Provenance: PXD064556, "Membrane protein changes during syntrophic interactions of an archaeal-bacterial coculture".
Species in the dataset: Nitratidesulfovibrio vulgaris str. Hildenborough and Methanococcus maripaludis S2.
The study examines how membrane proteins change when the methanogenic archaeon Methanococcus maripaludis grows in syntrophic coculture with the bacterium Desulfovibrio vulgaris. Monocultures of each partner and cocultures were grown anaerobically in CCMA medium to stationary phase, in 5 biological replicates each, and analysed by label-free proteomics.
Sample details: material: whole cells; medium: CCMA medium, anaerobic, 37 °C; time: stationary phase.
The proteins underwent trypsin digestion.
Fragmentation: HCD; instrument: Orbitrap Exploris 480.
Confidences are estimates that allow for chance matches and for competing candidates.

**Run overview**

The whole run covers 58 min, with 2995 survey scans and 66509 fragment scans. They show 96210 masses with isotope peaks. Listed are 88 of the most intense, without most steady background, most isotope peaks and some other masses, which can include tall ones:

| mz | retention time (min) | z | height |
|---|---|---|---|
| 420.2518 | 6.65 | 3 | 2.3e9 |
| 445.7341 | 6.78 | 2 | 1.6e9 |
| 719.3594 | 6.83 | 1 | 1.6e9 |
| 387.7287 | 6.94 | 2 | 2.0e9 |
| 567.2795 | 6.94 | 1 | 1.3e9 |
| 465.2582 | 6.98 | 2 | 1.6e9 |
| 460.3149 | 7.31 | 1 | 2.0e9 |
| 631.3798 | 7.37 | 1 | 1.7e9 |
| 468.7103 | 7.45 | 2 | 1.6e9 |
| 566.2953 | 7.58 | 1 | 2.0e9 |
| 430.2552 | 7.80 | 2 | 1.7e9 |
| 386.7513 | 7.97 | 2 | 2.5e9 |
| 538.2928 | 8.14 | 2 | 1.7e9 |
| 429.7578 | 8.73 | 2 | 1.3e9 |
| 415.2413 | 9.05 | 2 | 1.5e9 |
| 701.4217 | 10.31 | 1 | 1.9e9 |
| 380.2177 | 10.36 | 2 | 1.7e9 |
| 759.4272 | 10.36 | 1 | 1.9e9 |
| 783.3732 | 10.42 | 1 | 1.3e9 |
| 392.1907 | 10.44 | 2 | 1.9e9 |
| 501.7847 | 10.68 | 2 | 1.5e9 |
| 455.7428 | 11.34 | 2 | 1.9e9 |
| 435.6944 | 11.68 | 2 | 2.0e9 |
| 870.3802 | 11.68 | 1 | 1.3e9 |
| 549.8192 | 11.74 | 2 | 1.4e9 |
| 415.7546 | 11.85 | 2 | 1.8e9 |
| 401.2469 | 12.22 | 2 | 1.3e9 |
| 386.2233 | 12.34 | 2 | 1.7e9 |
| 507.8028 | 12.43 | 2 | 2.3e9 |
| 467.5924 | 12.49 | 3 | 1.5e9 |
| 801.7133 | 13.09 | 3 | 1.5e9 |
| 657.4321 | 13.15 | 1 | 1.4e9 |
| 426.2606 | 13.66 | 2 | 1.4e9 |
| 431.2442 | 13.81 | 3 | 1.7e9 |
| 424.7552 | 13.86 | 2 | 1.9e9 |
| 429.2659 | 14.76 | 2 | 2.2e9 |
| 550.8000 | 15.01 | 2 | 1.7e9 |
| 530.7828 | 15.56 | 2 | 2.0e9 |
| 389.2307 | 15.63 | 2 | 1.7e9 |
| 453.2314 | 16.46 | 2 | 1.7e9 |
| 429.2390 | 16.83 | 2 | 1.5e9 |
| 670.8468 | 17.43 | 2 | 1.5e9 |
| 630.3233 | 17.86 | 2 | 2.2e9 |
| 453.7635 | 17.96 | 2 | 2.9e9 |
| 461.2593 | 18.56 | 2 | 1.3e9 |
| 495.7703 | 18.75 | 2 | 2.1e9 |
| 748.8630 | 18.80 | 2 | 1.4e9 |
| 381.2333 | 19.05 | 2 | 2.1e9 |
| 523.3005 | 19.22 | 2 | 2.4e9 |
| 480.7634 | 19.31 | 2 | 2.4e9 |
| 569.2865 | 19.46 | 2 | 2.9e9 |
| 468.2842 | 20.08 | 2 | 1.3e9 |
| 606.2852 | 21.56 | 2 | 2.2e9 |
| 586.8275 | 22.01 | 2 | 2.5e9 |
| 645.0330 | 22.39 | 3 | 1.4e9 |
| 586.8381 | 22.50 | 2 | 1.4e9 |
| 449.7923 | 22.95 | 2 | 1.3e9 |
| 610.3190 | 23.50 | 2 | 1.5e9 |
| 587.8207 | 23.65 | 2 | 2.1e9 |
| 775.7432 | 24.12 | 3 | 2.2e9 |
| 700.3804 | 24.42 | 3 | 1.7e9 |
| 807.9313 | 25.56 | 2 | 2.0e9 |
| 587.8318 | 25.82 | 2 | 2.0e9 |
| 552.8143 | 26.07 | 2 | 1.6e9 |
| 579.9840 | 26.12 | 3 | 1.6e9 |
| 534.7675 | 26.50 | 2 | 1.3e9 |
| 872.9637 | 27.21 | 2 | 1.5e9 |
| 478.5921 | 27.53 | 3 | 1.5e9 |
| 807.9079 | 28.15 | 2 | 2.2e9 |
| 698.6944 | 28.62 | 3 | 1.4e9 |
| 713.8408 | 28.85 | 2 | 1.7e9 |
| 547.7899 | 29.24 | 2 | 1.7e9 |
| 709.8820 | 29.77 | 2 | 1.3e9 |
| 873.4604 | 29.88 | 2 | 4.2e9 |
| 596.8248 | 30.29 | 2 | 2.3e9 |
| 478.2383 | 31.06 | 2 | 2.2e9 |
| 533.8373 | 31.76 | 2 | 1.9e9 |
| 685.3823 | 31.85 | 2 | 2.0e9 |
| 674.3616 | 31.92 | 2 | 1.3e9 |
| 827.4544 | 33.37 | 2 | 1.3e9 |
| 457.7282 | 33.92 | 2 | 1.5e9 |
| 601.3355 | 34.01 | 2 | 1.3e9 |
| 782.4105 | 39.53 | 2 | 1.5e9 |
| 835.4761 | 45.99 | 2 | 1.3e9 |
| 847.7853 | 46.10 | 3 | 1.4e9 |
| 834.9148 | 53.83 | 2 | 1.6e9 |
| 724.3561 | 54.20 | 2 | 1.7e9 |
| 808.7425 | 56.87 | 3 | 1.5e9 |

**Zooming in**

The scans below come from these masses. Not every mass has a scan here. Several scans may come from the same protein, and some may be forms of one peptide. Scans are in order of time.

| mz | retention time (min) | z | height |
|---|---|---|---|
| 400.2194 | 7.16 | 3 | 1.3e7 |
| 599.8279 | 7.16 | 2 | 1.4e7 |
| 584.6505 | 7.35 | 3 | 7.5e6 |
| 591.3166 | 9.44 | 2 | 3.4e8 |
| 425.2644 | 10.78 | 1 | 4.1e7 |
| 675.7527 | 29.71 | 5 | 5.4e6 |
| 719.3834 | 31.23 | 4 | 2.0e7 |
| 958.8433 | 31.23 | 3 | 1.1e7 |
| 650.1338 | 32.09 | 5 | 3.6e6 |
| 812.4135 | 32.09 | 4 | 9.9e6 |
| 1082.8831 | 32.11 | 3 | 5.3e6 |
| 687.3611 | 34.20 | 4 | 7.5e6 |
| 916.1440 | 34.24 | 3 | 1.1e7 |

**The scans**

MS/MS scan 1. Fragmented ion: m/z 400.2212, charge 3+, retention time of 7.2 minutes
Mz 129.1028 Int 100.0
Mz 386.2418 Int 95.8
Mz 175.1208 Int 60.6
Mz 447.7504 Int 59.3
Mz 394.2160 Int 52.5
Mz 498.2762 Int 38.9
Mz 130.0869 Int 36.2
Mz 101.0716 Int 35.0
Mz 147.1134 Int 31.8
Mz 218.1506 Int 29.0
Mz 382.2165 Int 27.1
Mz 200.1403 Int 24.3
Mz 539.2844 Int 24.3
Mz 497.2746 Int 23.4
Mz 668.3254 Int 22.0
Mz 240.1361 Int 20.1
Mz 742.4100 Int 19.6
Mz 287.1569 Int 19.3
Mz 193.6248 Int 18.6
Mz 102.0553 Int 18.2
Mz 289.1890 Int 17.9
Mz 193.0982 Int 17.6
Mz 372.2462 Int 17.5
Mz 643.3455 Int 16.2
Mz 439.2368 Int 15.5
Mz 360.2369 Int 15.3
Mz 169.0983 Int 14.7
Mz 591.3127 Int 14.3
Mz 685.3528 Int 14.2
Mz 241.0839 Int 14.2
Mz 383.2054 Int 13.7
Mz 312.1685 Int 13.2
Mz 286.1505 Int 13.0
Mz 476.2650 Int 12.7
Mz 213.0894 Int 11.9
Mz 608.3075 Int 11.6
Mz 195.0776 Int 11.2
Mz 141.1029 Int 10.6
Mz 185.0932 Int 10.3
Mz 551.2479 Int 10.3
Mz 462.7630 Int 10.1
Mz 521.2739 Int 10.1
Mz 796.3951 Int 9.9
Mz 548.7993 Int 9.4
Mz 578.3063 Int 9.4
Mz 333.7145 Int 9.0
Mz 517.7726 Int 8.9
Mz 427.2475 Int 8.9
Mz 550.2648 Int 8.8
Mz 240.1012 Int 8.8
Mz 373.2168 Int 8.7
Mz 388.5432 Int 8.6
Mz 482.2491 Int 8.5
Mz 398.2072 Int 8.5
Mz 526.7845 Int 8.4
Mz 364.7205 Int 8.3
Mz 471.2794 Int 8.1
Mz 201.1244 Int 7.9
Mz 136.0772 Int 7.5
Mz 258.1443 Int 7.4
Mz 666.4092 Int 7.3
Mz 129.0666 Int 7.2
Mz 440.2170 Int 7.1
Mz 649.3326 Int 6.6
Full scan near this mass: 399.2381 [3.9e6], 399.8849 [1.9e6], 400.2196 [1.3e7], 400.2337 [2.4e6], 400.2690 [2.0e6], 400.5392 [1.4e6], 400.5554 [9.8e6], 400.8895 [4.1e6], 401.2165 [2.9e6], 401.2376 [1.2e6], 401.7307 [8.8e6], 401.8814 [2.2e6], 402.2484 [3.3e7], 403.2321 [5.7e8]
Assignment: QEAKVEQPAAK
Probability correct: 99%
Protein: Membrane protein, Bmp family (DVU_1067, Q72D62, Nitratidesulfovibrio vulgaris)
Explained peaks: 129.1028 is y1-H2O, 386.2418 is y4, 394.2160 is precursor-H2O(3+), 130.0869 is y1-NH3, 101.0716 is a1, 147.1134 is y1, 218.1506 is y2, 200.1403 is y2-H2O, 539.2844 is b5-NH3, 497.2746 is y5-NH3, 668.3254 is b6-NH3, 240.1361 is internal-PAA, 742.4100 is y7, 193.6248 is y4(2+), 102.0553 is immonium E, 289.1890 is y3, 643.3455 is y6, 439.2368 is b4-H2O, 169.0983 is internal-PA, 685.3528 is b6, 241.0839 is b2-NH3, 141.1029 is internal-PA-CO, 462.7630 is y9-NH3(2+), 796.3951 is b7-NH3, 517.7726 is b10-H2O(2+), 427.2475 is y8-NH3(2+), 240.1012 is b2-H2O, 482.2491 is b9-H2O(2+), 398.2072 is b7-H2O(2+), 471.2794 is y9(2+), 201.1244 is y2-NH3, 440.2170 is b4-NH3

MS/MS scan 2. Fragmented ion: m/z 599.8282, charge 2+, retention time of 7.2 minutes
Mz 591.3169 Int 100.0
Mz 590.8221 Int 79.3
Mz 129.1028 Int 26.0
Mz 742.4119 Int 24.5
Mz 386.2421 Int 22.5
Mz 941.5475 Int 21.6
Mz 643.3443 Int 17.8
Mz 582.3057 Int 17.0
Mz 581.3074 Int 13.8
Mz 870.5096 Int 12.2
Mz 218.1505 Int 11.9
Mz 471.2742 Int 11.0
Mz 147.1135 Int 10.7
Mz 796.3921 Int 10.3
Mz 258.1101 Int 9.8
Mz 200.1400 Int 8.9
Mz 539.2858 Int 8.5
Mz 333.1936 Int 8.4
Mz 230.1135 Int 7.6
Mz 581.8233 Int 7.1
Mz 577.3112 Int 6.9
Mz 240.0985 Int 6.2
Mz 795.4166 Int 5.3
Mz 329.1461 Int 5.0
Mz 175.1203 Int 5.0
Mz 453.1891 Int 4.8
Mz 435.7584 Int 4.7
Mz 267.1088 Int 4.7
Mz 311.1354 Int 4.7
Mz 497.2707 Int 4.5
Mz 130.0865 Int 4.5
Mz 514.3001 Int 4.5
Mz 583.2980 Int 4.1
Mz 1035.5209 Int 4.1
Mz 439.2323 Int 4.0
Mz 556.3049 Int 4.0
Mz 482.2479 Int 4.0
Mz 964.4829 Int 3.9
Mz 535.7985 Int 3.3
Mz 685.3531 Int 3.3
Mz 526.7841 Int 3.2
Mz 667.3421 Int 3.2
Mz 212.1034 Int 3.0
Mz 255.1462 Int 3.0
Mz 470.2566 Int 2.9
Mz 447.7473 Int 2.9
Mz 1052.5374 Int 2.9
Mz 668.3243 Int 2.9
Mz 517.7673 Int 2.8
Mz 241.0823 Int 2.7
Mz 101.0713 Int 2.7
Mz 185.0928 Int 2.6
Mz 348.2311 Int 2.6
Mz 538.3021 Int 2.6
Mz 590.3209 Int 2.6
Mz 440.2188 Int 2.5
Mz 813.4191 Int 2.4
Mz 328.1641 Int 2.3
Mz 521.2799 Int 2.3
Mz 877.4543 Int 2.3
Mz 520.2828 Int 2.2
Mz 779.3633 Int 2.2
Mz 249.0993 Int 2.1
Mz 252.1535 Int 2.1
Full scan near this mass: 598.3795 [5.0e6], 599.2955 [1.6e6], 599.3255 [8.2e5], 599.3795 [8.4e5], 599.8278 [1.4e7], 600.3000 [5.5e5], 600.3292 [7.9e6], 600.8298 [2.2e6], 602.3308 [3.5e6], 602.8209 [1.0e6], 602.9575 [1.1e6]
The same neutral mass as scan 1, in a different charge state and at about the same time. Recurring here: scan 1's b6, y1, y2, y4, y6, y7 and y9(2+).
Assignment: QEAKVEQPAAK
Probability correct: 99%
Protein: Membrane protein, Bmp family (DVU_1067, Q72D62, Nitratidesulfovibrio vulgaris)
Explained peaks: 591.3169 is precursor-NH3(2+), 590.8221 is precursor-H2O(2+), 129.1028 is y1-H2O, 742.4119 is y7, 386.2421 is y4, 941.5475 is y9, 643.3443 is y6, 870.5096 is y8, 218.1505 is y2, 471.2742 is y9(2+), 147.1135 is y1, 796.3921 is b7-NH3, 258.1101 is b2, 200.1400 is y2-H2O, 539.2858 is b5-NH3, 230.1135 is a2, 240.0985 is b2-H2O, 329.1461 is b3, 435.7584 is y8(2+), 311.1354 is b3-H2O, 497.2707 is y5-NH3, 130.0865 is y1-NH3, 514.3001 is y5, 1035.5209 is b10-NH3, 439.2323 is b4-H2O, 556.3049 is b5, 482.2479 is b9-H2O(2+), 964.4829 is b9-NH3, 535.7985 is y10(2+), 685.3531 is b6, 667.3421 is b6-H2O, 1052.5374 is b10, 668.3243 is b6-NH3, 517.7673 is b10-H2O(2+), 241.0823 is b2-NH3, 101.0713 is a1, 538.3021 is b5-H2O, 440.2188 is b4-NH3, 813.4191 is b7

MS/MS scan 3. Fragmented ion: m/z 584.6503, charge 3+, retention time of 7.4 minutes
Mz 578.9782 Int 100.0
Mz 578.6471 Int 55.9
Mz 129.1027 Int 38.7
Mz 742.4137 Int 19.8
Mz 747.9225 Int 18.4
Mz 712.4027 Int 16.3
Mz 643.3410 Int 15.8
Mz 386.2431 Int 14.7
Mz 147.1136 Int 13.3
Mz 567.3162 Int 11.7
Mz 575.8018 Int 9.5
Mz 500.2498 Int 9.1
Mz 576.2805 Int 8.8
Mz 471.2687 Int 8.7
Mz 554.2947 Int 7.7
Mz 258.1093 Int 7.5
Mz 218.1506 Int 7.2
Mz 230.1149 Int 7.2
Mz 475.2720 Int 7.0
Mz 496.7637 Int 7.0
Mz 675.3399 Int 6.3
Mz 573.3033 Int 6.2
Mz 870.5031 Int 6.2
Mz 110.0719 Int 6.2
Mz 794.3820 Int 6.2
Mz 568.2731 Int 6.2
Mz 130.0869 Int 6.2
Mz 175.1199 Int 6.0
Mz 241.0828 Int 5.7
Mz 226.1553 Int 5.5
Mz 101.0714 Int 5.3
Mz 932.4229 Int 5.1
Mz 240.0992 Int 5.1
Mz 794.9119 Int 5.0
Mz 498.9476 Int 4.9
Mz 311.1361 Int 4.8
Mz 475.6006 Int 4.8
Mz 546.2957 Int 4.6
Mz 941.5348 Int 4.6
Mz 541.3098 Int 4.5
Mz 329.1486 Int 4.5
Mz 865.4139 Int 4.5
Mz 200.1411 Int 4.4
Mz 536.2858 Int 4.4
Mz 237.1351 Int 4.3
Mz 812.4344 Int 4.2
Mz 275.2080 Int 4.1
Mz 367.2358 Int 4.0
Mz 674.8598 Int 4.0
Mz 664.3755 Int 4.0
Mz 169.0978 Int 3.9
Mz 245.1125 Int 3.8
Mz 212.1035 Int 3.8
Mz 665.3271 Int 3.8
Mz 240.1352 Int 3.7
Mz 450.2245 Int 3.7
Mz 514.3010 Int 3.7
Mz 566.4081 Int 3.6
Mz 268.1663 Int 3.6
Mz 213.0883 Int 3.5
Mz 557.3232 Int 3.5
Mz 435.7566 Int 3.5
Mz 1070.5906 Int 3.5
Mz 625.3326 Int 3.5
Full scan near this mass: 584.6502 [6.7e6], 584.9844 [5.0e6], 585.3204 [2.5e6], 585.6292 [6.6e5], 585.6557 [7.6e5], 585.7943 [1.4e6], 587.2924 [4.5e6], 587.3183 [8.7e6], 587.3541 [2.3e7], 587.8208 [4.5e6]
Against scan 2, this peptide measures about 553.29 Da heavier. Shared peaks include that scan's y4, y5, y6, y7, y8, y8(2+), y9 and y9(2+). Moved by the same mass, divided by the ion's charge: scan 2's y10(2+) to 812.4344 (y15(2+) here).
Assignment: QEAPKQEAKVEQPAAK
Probability correct: 99%
Protein: Membrane protein, Bmp family (DVU_1067, Q72D62, Nitratidesulfovibrio vulgaris)
Explained peaks: 578.9782 is precursor-NH3(3+), 578.6471 is precursor-H2O(3+), 129.1027 is y1-H2O, 742.4137 is y7, 747.9225 is y14(2+), 712.4027 is y13(2+), 643.3410 is y6, 386.2431 is y4, 147.1136 is y1, 471.2687 is y9(2+), 554.2947 is b5, 258.1093 is b2, 218.1506 is y2, 230.1149 is a2, 475.2720 is y13(3+), 496.7637 is b9-H2O(2+), 675.3399 is b12-NH3(2+), 870.5031 is y8, 794.3820 is b7-NH3, 130.0869 is y1-NH3, 241.0828 is b2-NH3, 226.1553 is internal-PK, 101.0714 is a1, 240.0992 is b2-H2O, 794.9119 is b15-NH3(2+), 498.9476 is y14(3+), 311.1361 is b3-H2O, 546.2957 is b10-H2O(2+), 941.5348 is y9, 329.1486 is b3, 865.4139 is b8-NH3, 200.1411 is y2-H2O, 536.2858 is b5-H2O, 812.4344 is y15(2+), 674.8598 is b12-H2O(2+), 169.0978 is internal-AP, 665.3271 is b6-NH3, 240.1352 is internal-PAA, 514.3010 is y5, 435.7566 is y8(2+), 1070.5906 is y10, 625.3326 is y6-H2O

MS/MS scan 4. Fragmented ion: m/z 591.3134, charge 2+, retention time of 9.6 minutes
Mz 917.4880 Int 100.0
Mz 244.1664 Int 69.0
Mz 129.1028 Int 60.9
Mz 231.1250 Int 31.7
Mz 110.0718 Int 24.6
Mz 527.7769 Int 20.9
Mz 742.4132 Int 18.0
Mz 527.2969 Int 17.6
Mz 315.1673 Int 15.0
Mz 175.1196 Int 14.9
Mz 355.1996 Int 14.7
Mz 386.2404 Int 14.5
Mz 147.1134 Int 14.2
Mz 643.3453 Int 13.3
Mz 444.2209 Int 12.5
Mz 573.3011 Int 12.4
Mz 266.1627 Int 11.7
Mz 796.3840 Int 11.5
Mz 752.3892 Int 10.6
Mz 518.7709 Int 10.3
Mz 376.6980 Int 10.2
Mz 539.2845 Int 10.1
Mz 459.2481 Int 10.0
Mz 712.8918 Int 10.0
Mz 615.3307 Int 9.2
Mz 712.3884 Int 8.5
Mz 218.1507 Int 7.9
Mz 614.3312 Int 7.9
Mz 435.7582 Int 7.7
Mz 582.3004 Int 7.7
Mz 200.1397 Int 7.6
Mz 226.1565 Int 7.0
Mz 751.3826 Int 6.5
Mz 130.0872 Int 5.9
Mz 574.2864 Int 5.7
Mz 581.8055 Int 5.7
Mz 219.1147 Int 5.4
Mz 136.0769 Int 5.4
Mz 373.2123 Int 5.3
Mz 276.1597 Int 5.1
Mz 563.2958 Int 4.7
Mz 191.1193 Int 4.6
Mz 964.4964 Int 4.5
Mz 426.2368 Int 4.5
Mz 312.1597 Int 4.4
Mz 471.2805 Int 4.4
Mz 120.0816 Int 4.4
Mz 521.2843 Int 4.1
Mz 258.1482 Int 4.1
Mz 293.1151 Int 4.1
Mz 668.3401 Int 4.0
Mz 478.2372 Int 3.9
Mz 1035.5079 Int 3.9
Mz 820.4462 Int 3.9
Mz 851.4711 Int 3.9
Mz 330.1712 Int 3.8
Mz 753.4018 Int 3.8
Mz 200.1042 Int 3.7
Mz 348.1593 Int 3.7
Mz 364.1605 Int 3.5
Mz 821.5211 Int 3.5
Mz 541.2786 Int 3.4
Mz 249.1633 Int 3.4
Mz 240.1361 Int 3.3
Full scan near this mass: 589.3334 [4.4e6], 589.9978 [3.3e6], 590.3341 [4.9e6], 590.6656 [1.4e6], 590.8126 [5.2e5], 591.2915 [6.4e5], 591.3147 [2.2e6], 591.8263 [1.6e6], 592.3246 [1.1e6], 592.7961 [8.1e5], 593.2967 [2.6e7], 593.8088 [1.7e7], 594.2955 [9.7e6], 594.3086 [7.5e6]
Relative to scan 1, this peptide measures about 17.03 Da lighter. Recurring here: that scan's y1, y2, y4, y6, y7 and y9(2+).
Assignment: [Gln->pyro-Glu]-QEAKVEQPAAK
Probability correct: 99%
Protein: Membrane protein, Bmp family (DVU_1067, Q72D62, Nitratidesulfovibrio vulgaris)
Explained peaks: 129.1028 is y1-H2O, 742.4132 is y7, 386.2404 is y4, 147.1134 is y1, 643.3453 is y6, 796.3840 is b7, 539.2845 is b5, 218.1507 is y2, 435.7582 is y8(2+), 200.1397 is y2-H2O, 130.0872 is y1-NH3, 471.2805 is y9(2+), 1035.5079 is b10

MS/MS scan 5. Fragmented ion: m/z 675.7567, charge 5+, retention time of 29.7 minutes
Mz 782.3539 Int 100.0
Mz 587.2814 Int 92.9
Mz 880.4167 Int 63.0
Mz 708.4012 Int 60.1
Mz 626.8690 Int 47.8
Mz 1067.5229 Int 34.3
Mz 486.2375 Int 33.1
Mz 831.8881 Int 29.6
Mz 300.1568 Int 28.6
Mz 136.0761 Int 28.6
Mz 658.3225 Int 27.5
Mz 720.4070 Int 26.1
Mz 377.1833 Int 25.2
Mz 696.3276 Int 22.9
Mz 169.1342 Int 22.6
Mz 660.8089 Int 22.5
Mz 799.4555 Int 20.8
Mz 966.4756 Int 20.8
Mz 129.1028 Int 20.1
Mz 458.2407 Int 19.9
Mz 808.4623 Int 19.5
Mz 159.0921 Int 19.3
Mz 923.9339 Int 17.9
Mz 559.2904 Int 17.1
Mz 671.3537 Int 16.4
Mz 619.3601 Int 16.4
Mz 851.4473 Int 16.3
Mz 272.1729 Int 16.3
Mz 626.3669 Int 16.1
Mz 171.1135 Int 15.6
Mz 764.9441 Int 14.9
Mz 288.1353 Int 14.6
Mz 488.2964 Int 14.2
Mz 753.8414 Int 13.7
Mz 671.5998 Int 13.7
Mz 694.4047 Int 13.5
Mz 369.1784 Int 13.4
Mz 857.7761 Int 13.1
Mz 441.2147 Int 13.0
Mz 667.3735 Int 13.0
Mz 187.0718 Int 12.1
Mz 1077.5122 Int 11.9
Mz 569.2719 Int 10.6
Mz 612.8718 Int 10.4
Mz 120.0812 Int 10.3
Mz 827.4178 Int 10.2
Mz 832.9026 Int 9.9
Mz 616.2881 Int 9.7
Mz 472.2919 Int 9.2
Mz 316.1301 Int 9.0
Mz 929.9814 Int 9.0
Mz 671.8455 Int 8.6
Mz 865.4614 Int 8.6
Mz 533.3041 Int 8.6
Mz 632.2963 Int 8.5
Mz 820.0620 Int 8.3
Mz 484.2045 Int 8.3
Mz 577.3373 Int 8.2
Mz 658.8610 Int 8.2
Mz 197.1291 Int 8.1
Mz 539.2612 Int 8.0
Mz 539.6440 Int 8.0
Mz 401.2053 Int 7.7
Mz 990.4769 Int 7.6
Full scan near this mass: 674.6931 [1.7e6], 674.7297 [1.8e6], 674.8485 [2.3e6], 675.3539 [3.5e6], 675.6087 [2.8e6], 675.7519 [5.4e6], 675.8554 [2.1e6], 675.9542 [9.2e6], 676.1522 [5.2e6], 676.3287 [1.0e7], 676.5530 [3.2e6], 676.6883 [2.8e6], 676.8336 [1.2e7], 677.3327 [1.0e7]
Assignment: AGEDKKLQIGLVYISPVGDAGWSYSHDQGRK
Probability correct: 99%
Protein: Membrane protein, Bmp family (DVU_1067, Q72D62, Nitratidesulfovibrio vulgaris)
Explained peaks: 782.3539 is y14(2+), 587.2814 is y16(3+), 880.4167 is y16(2+), 708.4012 is b13(2+), 626.8690 is b12(2+), 831.8881 is y15(2+), 136.0761 is immonium Y, 696.3276 is y12(2+), 169.1342 is internal-PV-CO, 660.8089 is y11(2+), 799.4555 is b15-H2O(2+), 129.1028 is y1-H2O, 808.4623 is b15(2+), 159.0921 is immonium W, 923.9339 is y17(2+), 171.1135 is internal-IG, 764.9441 is b14(2+), 488.2964 is y4, 753.8414 is y13(2+), 369.1784 is internal-PVGD, 187.0718 is internal-GE, 1077.5122 is y9, 827.4178 is y7, 616.2881 is y17(3+), 632.2963 is y10(2+), 484.2045 is b5-NH3, 577.3373 is b11(2+), 197.1291 is internal-PV, 539.2612 is y9(2+), 990.4769 is y8

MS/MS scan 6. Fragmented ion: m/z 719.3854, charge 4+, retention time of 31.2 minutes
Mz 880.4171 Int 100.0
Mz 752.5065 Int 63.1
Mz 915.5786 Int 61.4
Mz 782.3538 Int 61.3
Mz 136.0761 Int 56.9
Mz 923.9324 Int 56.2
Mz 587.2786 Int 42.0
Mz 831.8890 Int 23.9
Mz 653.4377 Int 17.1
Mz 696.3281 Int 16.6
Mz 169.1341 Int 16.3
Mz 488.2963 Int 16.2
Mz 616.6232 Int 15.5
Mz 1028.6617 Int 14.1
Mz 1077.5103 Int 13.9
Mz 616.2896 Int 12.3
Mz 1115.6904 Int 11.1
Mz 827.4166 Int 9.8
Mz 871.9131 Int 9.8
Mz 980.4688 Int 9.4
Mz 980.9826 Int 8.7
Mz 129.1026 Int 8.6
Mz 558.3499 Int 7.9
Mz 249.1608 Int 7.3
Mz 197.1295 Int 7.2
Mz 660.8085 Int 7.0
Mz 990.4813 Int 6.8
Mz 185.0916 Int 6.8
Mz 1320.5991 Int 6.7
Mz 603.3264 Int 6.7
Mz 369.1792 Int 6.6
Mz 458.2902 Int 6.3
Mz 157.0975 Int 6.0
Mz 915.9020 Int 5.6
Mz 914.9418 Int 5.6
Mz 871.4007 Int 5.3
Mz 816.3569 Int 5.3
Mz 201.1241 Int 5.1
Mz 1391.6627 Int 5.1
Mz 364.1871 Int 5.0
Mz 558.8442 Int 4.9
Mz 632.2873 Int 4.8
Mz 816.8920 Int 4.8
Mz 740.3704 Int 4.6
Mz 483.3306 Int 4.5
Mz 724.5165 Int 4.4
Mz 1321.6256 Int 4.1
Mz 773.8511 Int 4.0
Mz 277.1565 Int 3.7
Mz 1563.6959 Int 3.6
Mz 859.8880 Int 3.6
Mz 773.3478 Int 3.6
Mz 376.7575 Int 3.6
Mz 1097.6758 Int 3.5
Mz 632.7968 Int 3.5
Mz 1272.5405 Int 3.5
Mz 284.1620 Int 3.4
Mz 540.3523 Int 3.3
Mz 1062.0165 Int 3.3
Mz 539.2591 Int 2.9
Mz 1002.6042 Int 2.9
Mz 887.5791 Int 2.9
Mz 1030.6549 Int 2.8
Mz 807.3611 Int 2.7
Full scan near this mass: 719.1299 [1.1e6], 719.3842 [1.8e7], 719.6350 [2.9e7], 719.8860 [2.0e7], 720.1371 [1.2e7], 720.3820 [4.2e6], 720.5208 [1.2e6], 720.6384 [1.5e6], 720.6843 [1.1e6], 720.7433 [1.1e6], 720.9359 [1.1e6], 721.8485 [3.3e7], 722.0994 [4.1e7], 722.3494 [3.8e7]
Relative to scan 5, this peptide measures about 500.23 Da lighter. Recurring here: scan 5's y11(2+), y12(2+), y14(2+), y15(2+), y16(2+), y16(3+), y17(2+) and y17(3+). Shifted by that mass, divided by the ion's charge: scan 5's b12(2+) to 376.7575 (b7(2+) here), b13(2+) to 458.2902 (b8(2+) here), b15(2+) to 558.3499 (b10(2+) here).
Assignment: KLQIGLVYISPVGDAGWSYSHDQGRK
Probability correct: 99%
Protein: Membrane protein, Bmp family (DVU_1067, Q72D62, Nitratidesulfovibrio vulgaris)
Explained peaks: 880.4171 is y16(2+), 752.5065 is b7, 915.5786 is b8, 782.3538 is y14(2+), 136.0761 is immonium Y, 923.9324 is y17(2+), 587.2786 is y16(3+), 831.8890 is y15(2+), 653.4377 is b6, 696.3281 is y12(2+), 169.1341 is internal-PV-CO, 488.2963 is y4, 616.6232 is y17(3+)+i, 1028.6617 is b9, 1077.5103 is y9, 616.2896 is y17(3+), 1115.6904 is b10, 827.4166 is y7, 871.9131 is y16-NH3(2+), 980.4688 is y18(2+), 129.1026 is y1-H2O, 558.3499 is b10(2+), 249.1608 is internal-YI-CO, 197.1295 is internal-PV, 660.8085 is y11(2+), 990.4813 is y8, 185.0916 is internal-SP, 1320.5991 is y11, 603.3264 is y5, 369.1792 is internal-PVGD, 458.2902 is b8(2+), 157.0975 is internal-VG, 871.4007 is y16-H2O(2+), 201.1241 is internal-IS, 1391.6627 is y12, 364.1871 is internal-YIS, 483.3306 is b4, 724.5165 is a7, 773.8511 is y14-NH3(2+), 277.1565 is internal-YI, 1563.6959 is y14, 773.3478 is y14-H2O(2+), 376.7575 is b7(2+), 1097.6758 is b10-H2O, 284.1620 is internal-SPV, 540.3523 is b5, 1062.0165 is y19(2+), 539.2591 is y9(2+), 887.5791 is a8

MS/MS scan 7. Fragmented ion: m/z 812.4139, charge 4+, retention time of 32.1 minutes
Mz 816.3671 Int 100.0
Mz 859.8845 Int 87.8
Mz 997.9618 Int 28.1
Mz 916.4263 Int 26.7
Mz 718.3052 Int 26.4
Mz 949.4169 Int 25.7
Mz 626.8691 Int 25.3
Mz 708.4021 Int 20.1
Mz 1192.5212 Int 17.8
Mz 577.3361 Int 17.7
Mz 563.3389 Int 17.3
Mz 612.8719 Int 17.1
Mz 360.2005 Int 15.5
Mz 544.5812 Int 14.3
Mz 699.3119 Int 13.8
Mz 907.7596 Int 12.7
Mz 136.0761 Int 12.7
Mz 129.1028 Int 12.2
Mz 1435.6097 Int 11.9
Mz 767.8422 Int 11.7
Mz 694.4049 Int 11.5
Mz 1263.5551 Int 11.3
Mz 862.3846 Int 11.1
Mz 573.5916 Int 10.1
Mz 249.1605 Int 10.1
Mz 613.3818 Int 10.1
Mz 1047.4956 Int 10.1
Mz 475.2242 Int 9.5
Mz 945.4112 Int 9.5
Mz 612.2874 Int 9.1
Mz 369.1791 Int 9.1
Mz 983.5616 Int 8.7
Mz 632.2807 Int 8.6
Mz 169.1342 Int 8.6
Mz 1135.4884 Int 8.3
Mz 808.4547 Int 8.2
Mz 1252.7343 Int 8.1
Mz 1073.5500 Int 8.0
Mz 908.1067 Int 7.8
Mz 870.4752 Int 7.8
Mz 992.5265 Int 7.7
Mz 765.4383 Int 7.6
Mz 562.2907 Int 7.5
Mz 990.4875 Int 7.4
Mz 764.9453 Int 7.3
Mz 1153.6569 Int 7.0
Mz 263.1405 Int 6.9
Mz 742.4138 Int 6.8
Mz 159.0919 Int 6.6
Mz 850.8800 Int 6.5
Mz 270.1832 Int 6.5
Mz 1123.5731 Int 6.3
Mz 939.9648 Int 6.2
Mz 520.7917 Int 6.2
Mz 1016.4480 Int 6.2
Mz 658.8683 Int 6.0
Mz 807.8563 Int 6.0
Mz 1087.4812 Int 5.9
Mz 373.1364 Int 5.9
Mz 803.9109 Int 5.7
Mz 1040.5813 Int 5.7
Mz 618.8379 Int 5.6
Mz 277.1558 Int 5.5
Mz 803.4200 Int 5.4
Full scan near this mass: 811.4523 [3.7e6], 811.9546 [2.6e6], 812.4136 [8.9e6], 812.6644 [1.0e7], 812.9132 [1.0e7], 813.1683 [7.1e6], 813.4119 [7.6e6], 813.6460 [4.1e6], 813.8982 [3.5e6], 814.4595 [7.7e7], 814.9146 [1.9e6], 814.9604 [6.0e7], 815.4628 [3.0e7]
Against scan 5, the neutral mass is about 128.12 Da lighter. The peaks in common include scan 5's b11(2+), b12(2+), b13(2+), b14(2+) and b15(2+). Shifted by that mass, divided by the ion's charge: that scan's y7 to 699.3119 (y6 here), y12(2+) to 632.2807 (y11(2+) here), y14(2+) to 718.3052 (y13(2+) here), y15(2+) to 767.8422 (y14(2+) here), y16(2+) to 816.3671 (y15(2+) here).
Assignment: AGEDKKLQIGLVYISPVGDAGWSYSHDQGR
Probability correct: 99%
Protein: Membrane protein, Bmp family (DVU_1067, Q72D62, Nitratidesulfovibrio vulgaris)
Explained peaks: 816.3671 is y15(2+), 859.8845 is y16(2+), 997.9618 is y18(2+), 916.4263 is y17(2+), 718.3052 is y13(2+), 949.4169 is y8, 626.8691 is b12(2+), 708.4021 is b13(2+), 1192.5212 is y10, 577.3361 is b11(2+), 360.2005 is y3, 544.5812 is y15(3+), 699.3119 is y6, 136.0761 is immonium Y, 1435.6097 is y13, 767.8422 is y14(2+), 1263.5551 is y11, 862.3846 is y7, 573.5916 is y16(3+), 249.1605 is internal-YI-CO, 1047.4956 is y19(2+), 475.2242 is y4, 612.2874 is y5, 369.1791 is internal-PVGD, 983.5616 is b9, 632.2807 is y11(2+), 1135.4884 is y9, 808.4547 is b15(2+), 1252.7343 is b12, 870.4752 is b8, 764.9453 is b14(2+), 1153.6569 is b11, 263.1405 is internal-VY, 742.4138 is b7, 159.0919 is immonium W, 850.8800 is y16-H2O(2+), 270.1832 is internal-GLV, 520.7917 is b10(2+), 807.8563 is y15-NH3(2+), 373.1364 is b4, 1040.5813 is b10, 277.1558 is internal-YI

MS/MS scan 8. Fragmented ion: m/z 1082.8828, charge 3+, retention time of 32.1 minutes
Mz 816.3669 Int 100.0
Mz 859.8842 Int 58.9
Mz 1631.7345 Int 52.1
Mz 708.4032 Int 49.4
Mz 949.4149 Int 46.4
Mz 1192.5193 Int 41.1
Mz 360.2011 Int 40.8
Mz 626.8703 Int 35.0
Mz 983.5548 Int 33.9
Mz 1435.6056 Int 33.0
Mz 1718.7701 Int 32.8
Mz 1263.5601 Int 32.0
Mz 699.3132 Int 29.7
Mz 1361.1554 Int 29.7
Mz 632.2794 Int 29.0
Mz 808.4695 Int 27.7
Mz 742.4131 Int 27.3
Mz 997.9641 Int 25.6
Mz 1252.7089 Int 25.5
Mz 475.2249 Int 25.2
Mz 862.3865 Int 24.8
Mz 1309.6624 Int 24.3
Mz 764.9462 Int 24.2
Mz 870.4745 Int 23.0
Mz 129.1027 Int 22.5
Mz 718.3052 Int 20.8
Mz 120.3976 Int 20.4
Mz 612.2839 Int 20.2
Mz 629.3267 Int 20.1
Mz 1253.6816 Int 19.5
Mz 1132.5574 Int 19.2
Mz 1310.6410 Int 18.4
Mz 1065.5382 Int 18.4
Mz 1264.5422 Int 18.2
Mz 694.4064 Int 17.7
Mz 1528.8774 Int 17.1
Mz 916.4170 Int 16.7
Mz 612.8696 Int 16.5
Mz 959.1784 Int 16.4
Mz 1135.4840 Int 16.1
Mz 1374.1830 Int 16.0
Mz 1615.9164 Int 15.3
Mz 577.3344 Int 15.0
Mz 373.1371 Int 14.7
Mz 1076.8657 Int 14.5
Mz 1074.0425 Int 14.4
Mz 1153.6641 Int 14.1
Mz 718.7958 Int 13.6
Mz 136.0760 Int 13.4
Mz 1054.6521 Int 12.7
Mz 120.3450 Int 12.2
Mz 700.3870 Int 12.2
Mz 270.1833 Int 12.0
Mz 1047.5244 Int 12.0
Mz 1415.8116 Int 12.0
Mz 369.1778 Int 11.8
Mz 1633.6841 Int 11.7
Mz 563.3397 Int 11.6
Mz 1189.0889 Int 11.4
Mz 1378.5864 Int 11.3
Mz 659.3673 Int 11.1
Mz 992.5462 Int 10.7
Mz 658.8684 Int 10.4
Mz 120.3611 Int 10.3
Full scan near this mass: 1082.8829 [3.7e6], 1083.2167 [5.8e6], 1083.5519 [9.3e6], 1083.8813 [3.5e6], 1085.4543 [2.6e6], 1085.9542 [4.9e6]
Same neutral mass as scan 7, at another charge and at about the same time. The peaks in common include that scan's y11, y11(2+), y13, y13(2+), y15(2+), y16(2+), y17(2+) and y18(2+).
Assignment: AGEDKKLQIGLVYISPVGDAGWSYSHDQGR
Probability correct: 99%
Protein: Membrane protein, Bmp family (DVU_1067, Q72D62, Nitratidesulfovibrio vulgaris)
Explained peaks: 816.3669 is y15(2+), 859.8842 is y16(2+), 1631.7345 is y15, 708.4032 is b13(2+), 949.4149 is y8, 1192.5193 is y10, 360.2011 is y3, 626.8703 is b12(2+), 983.5548 is b9, 1435.6056 is y13, 1718.7701 is y16, 1263.5601 is y11, 699.3132 is y6, 632.2794 is y11(2+), 808.4695 is b15(2+), 742.4131 is b7, 997.9641 is y18(2+), 475.2249 is y4, 862.3865 is y7, 1309.6624 is y24(2+), 764.9462 is b14(2+), 870.4745 is b8, 718.3052 is y13(2+), 612.2839 is y5, 629.3267 is b6, 1132.5574 is y21(2+), 1528.8774 is b14, 916.4170 is y17(2+), 1135.4840 is y9, 1615.9164 is b15, 577.3344 is b11(2+), 373.1371 is b4, 1076.8657 is precursor-H2O(3+), 1153.6641 is b11, 136.0760 is immonium Y, 270.1833 is internal-GLV, 1415.8116 is b13, 369.1778 is internal-PVGD, 1189.0889 is y22(2+), 1378.5864 is y12, 992.5462 is b19(2+)

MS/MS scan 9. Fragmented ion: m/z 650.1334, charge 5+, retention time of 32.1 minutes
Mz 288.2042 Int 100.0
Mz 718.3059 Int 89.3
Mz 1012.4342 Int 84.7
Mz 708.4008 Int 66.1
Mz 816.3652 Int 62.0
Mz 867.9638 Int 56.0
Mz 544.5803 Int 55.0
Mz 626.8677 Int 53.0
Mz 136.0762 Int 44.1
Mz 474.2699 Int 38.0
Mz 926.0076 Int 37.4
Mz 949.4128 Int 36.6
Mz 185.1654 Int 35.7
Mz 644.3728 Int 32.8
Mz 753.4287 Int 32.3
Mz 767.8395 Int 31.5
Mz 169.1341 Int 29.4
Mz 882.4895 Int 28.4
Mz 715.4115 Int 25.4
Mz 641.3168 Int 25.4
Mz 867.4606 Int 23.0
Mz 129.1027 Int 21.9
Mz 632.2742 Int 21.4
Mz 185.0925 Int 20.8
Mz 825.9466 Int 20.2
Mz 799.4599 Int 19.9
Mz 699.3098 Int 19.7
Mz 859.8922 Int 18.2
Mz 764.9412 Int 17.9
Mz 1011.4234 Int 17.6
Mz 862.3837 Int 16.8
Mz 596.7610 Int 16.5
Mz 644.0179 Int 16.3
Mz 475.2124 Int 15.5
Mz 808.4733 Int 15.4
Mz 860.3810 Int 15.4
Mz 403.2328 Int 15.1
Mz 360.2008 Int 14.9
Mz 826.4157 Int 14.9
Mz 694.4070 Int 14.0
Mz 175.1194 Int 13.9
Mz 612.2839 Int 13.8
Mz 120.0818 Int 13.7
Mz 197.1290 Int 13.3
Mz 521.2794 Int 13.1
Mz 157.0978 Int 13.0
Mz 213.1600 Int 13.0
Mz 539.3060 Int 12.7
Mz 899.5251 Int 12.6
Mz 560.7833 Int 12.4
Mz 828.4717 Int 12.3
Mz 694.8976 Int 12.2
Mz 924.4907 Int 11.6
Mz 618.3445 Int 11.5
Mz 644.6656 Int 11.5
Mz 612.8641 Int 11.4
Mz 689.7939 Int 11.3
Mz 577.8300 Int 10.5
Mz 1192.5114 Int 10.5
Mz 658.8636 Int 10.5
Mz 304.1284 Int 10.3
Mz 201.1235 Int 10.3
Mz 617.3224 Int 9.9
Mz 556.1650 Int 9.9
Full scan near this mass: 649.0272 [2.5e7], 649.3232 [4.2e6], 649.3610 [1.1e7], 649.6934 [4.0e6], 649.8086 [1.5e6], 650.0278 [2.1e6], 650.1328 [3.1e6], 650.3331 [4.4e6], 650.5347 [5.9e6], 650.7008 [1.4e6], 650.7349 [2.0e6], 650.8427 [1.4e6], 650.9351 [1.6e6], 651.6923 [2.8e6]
Same neutral mass as scan 8, at another charge and at about the same time. The peaks in common include that scan's y3, y5, y7, y8, y10, y11(2+), y13(2+) and y15(2+).
Assignment: AGEDKKLQIGLVYISPVGDAGWSYSHDQGR
Probability correct: 99%
Protein: Membrane protein, Bmp family (DVU_1067, Q72D62, Nitratidesulfovibrio vulgaris)
Explained peaks: 718.3059 is y13(2+), 708.4008 is b13(2+), 816.3652 is y15(2+), 544.5803 is y15(3+), 626.8677 is b12(2+), 136.0762 is immonium Y, 949.4128 is y8, 185.1654 is internal-LV-CO, 767.8395 is y14(2+), 169.1341 is internal-PV-CO, 129.1027 is internal-VG-CO, 632.2742 is y11(2+), 185.0925 is internal-SP, 799.4599 is b15-H2O(2+), 764.9412 is b14(2+), 862.3837 is y7, 596.7610 is y10(2+), 475.2124 is y8(2+), 360.2008 is y3, 175.1194 is y1, 612.2839 is y5, 197.1290 is internal-PV, 157.0978 is internal-VG, 213.1600 is internal-LV, 539.3060 is b15(3+), 689.7939 is y12(2+), 1192.5114 is y10, 201.1235 is internal-IS

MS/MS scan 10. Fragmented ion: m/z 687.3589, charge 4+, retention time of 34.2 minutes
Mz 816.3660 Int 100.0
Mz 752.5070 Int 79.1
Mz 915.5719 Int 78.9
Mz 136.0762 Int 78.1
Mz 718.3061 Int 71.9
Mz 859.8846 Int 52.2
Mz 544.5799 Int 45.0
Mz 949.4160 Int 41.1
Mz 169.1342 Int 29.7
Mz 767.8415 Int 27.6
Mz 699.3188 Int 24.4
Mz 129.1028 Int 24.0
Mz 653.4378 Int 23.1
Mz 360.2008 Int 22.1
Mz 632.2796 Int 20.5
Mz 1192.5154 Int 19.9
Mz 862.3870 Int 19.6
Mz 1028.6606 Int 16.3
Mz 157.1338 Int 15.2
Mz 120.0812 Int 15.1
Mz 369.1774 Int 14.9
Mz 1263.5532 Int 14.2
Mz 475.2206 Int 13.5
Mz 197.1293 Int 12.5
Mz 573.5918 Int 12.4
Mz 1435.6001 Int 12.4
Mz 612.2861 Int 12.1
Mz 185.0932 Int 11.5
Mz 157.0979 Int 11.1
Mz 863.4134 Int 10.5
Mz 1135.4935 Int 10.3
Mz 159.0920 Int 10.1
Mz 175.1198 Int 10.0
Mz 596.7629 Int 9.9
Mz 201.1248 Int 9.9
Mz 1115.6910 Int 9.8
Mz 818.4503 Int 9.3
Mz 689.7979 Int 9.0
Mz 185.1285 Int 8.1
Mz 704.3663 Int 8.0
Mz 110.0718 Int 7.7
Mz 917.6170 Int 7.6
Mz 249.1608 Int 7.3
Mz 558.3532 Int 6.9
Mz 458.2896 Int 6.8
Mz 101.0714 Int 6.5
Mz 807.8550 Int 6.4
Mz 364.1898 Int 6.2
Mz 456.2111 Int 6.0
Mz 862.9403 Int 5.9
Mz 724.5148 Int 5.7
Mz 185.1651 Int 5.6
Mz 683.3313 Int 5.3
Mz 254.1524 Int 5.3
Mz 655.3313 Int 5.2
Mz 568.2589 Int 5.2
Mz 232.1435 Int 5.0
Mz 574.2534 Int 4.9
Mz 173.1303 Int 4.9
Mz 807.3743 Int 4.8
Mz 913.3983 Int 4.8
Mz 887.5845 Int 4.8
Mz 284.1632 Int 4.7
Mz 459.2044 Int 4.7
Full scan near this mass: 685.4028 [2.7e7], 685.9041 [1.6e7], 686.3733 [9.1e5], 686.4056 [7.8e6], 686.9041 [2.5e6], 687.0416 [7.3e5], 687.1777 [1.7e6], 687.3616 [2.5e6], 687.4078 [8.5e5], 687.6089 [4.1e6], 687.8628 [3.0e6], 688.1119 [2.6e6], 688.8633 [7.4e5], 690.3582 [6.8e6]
Compared with scan 6, this peptide measures about 128.11 Da lighter. Recurring here: scan 6's b6, b7, b8, b8(2+), b9, b10 and b10(2+). Moved by the same mass: that scan's y5 to 475.2206 (y4 here), y7 to 699.3188 (y6 here), y8 to 862.3870 (y7 here), y9 to 949.4160 (y8 here), y11 to 1192.5154 (y10 here).
Assignment: KLQIGLVYISPVGDAGWSYSHDQGR
Probability correct: 99%
Protein: Membrane protein, Bmp family (DVU_1067, Q72D62, Nitratidesulfovibrio vulgaris)
Explained peaks: 816.3660 is y15(2+), 752.5070 is b7, 915.5719 is b8, 136.0762 is immonium Y, 718.3061 is y13(2+), 859.8846 is y16(2+), 544.5799 is y15(3+), 949.4160 is y8, 169.1342 is internal-PV-CO, 767.8415 is y14(2+), 699.3188 is y6, 129.1028 is internal-VG-CO, 653.4378 is b6, 360.2008 is y3, 632.2796 is y11(2+), 1192.5154 is y10, 862.3870 is y7, 1028.6606 is b9, 369.1774 is internal-PVGD, 1263.5532 is y11, 475.2206 is y4, 197.1293 is internal-PV, 573.5918 is y16(3+), 1435.6001 is y13, 612.2861 is y5, 185.0932 is internal-SP, 157.0979 is internal-VG, 1135.4935 is y9, 159.0920 is immonium W, 175.1198 is y1, 596.7629 is y10(2+), 201.1248 is internal-IS, 1115.6910 is b10, 689.7979 is y12(2+), 110.0718 is immonium H, 558.3532 is b10(2+), 458.2896 is b8(2+), 101.0714 is immonium Q, 807.8550 is y15-NH3(2+), 364.1898 is internal-YIS, 724.5148 is a7, 254.1524 is internal-PVG, 655.3313 is y24(4+), 568.2589 is y9(2+), 232.1435 is y2, 173.1303 is internal-IS-CO, 807.3743 is y15-H2O(2+), 284.1632 is internal-SPV

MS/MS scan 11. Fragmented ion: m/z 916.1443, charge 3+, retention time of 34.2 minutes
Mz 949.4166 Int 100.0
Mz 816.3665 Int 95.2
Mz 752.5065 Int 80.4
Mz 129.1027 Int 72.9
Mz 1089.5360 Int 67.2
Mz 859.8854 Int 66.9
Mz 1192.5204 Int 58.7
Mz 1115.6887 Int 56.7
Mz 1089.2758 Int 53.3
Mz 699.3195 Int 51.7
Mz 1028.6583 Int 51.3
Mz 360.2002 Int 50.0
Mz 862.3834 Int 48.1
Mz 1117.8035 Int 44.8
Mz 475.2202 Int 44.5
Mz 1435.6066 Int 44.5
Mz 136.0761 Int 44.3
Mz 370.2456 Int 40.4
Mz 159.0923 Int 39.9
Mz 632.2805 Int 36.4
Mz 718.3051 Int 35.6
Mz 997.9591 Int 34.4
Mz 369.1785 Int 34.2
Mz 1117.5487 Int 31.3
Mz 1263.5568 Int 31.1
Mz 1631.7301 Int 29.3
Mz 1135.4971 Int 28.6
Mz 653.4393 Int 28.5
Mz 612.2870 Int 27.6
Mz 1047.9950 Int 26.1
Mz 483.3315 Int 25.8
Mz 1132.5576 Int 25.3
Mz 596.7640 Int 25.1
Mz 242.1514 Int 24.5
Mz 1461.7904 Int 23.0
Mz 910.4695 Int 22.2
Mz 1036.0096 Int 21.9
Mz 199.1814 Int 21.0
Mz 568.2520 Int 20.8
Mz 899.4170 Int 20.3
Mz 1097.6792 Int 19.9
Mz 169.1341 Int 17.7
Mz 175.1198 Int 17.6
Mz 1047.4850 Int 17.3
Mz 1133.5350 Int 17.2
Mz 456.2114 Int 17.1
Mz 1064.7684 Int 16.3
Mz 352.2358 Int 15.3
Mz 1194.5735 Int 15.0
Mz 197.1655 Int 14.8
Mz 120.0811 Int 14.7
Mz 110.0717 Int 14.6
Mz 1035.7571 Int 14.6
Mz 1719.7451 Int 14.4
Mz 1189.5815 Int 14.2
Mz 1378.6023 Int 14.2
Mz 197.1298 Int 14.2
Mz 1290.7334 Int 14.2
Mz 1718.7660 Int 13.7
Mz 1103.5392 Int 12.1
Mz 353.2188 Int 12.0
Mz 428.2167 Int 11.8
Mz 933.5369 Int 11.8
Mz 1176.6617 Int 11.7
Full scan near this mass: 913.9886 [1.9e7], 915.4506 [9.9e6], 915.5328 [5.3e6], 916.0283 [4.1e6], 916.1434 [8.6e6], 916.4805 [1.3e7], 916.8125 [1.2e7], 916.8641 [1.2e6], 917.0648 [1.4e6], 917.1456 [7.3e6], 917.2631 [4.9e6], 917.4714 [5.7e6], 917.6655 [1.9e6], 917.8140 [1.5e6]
Same neutral mass as scan 10, in a different charge state and at about the same time. Recurring here: scan 10's y10, y10(2+), y11, y11(2+), y13, y13(2+), y15(2+) and y16(2+).
Assignment: KLQIGLVYISPVGDAGWSYSHDQGR
Probability correct: 99%
Protein: Membrane protein, Bmp family (DVU_1067, Q72D62, Nitratidesulfovibrio vulgaris)
Explained peaks: 949.4166 is y8, 816.3665 is y15(2+), 752.5065 is b7, 859.8854 is y16(2+), 1192.5204 is y10, 1115.6887 is b10, 699.3195 is y6, 1028.6583 is b9, 360.2002 is y3, 862.3834 is y7, 1435.6066 is y13, 136.0761 is immonium Y, 370.2456 is b3, 159.0923 is immonium W, 632.2805 is y11(2+), 718.3051 is y13(2+), 997.9591 is y18(2+), 369.1785 is internal-PVGD, 1263.5568 is y11, 1631.7301 is y15, 1135.4971 is y9, 653.4393 is b6, 612.2870 is y5, 1047.9950 is y19(2+)+i, 483.3315 is b4, 596.7640 is y10(2+), 242.1514 is internal-LQ, 910.4695 is precursor-NH3(3+), 568.2520 is y9(2+), 1097.6792 is b10-H2O, 169.1341 is internal-PV-CO, 175.1198 is y1, 1047.4850 is y19(2+), 352.2358 is b3-H2O, 110.0717 is immonium H, 197.1298 is internal-PV, 1718.7660 is y16, 353.2188 is b3-NH3

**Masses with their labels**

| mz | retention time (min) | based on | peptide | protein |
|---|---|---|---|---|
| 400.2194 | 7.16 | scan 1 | QEAKVEQPAAK | Membrane protein, Bmp family (Q72D62) |
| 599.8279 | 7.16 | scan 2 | QEAKVEQPAAK | Membrane protein, Bmp family (Q72D62) |
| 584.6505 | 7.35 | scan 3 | QEAPKQEAKVEQPAAK | Membrane protein, Bmp family (Q72D62) |
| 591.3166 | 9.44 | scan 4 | [Gln->pyro-Glu]-QEAKVEQPAAK | Membrane protein, Bmp family (Q72D62) |
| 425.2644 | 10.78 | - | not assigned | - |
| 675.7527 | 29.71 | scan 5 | AGEDKKLQIGLVYISPVGDAGWSYSHDQGRK | Membrane protein, Bmp family (Q72D62) |
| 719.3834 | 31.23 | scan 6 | KLQIGLVYISPVGDAGWSYSHDQGRK | Membrane protein, Bmp family (Q72D62) |
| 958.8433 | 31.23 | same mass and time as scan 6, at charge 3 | KLQIGLVYISPVGDAGWSYSHDQGRK | Membrane protein, Bmp family (Q72D62) |
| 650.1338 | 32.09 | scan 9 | AGEDKKLQIGLVYISPVGDAGWSYSHDQGR | Membrane protein, Bmp family (Q72D62) |
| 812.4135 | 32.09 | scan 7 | AGEDKKLQIGLVYISPVGDAGWSYSHDQGR | Membrane protein, Bmp family (Q72D62) |
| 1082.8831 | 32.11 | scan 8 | AGEDKKLQIGLVYISPVGDAGWSYSHDQGR | Membrane protein, Bmp family (Q72D62) |
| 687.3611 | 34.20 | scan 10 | KLQIGLVYISPVGDAGWSYSHDQGR | Membrane protein, Bmp family (Q72D62) |
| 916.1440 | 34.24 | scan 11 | KLQIGLVYISPVGDAGWSYSHDQGR | Membrane protein, Bmp family (Q72D62) |

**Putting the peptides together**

- Scans 1, 2, 3, 4, 5, 6, 7, 8, 9, 10 and 11: 6 peptides of Membrane protein, Bmp family (DVU_1067, Q72D62, Nitratidesulfovibrio vulgaris). These scans cover residues 33-79 of its 382 residues.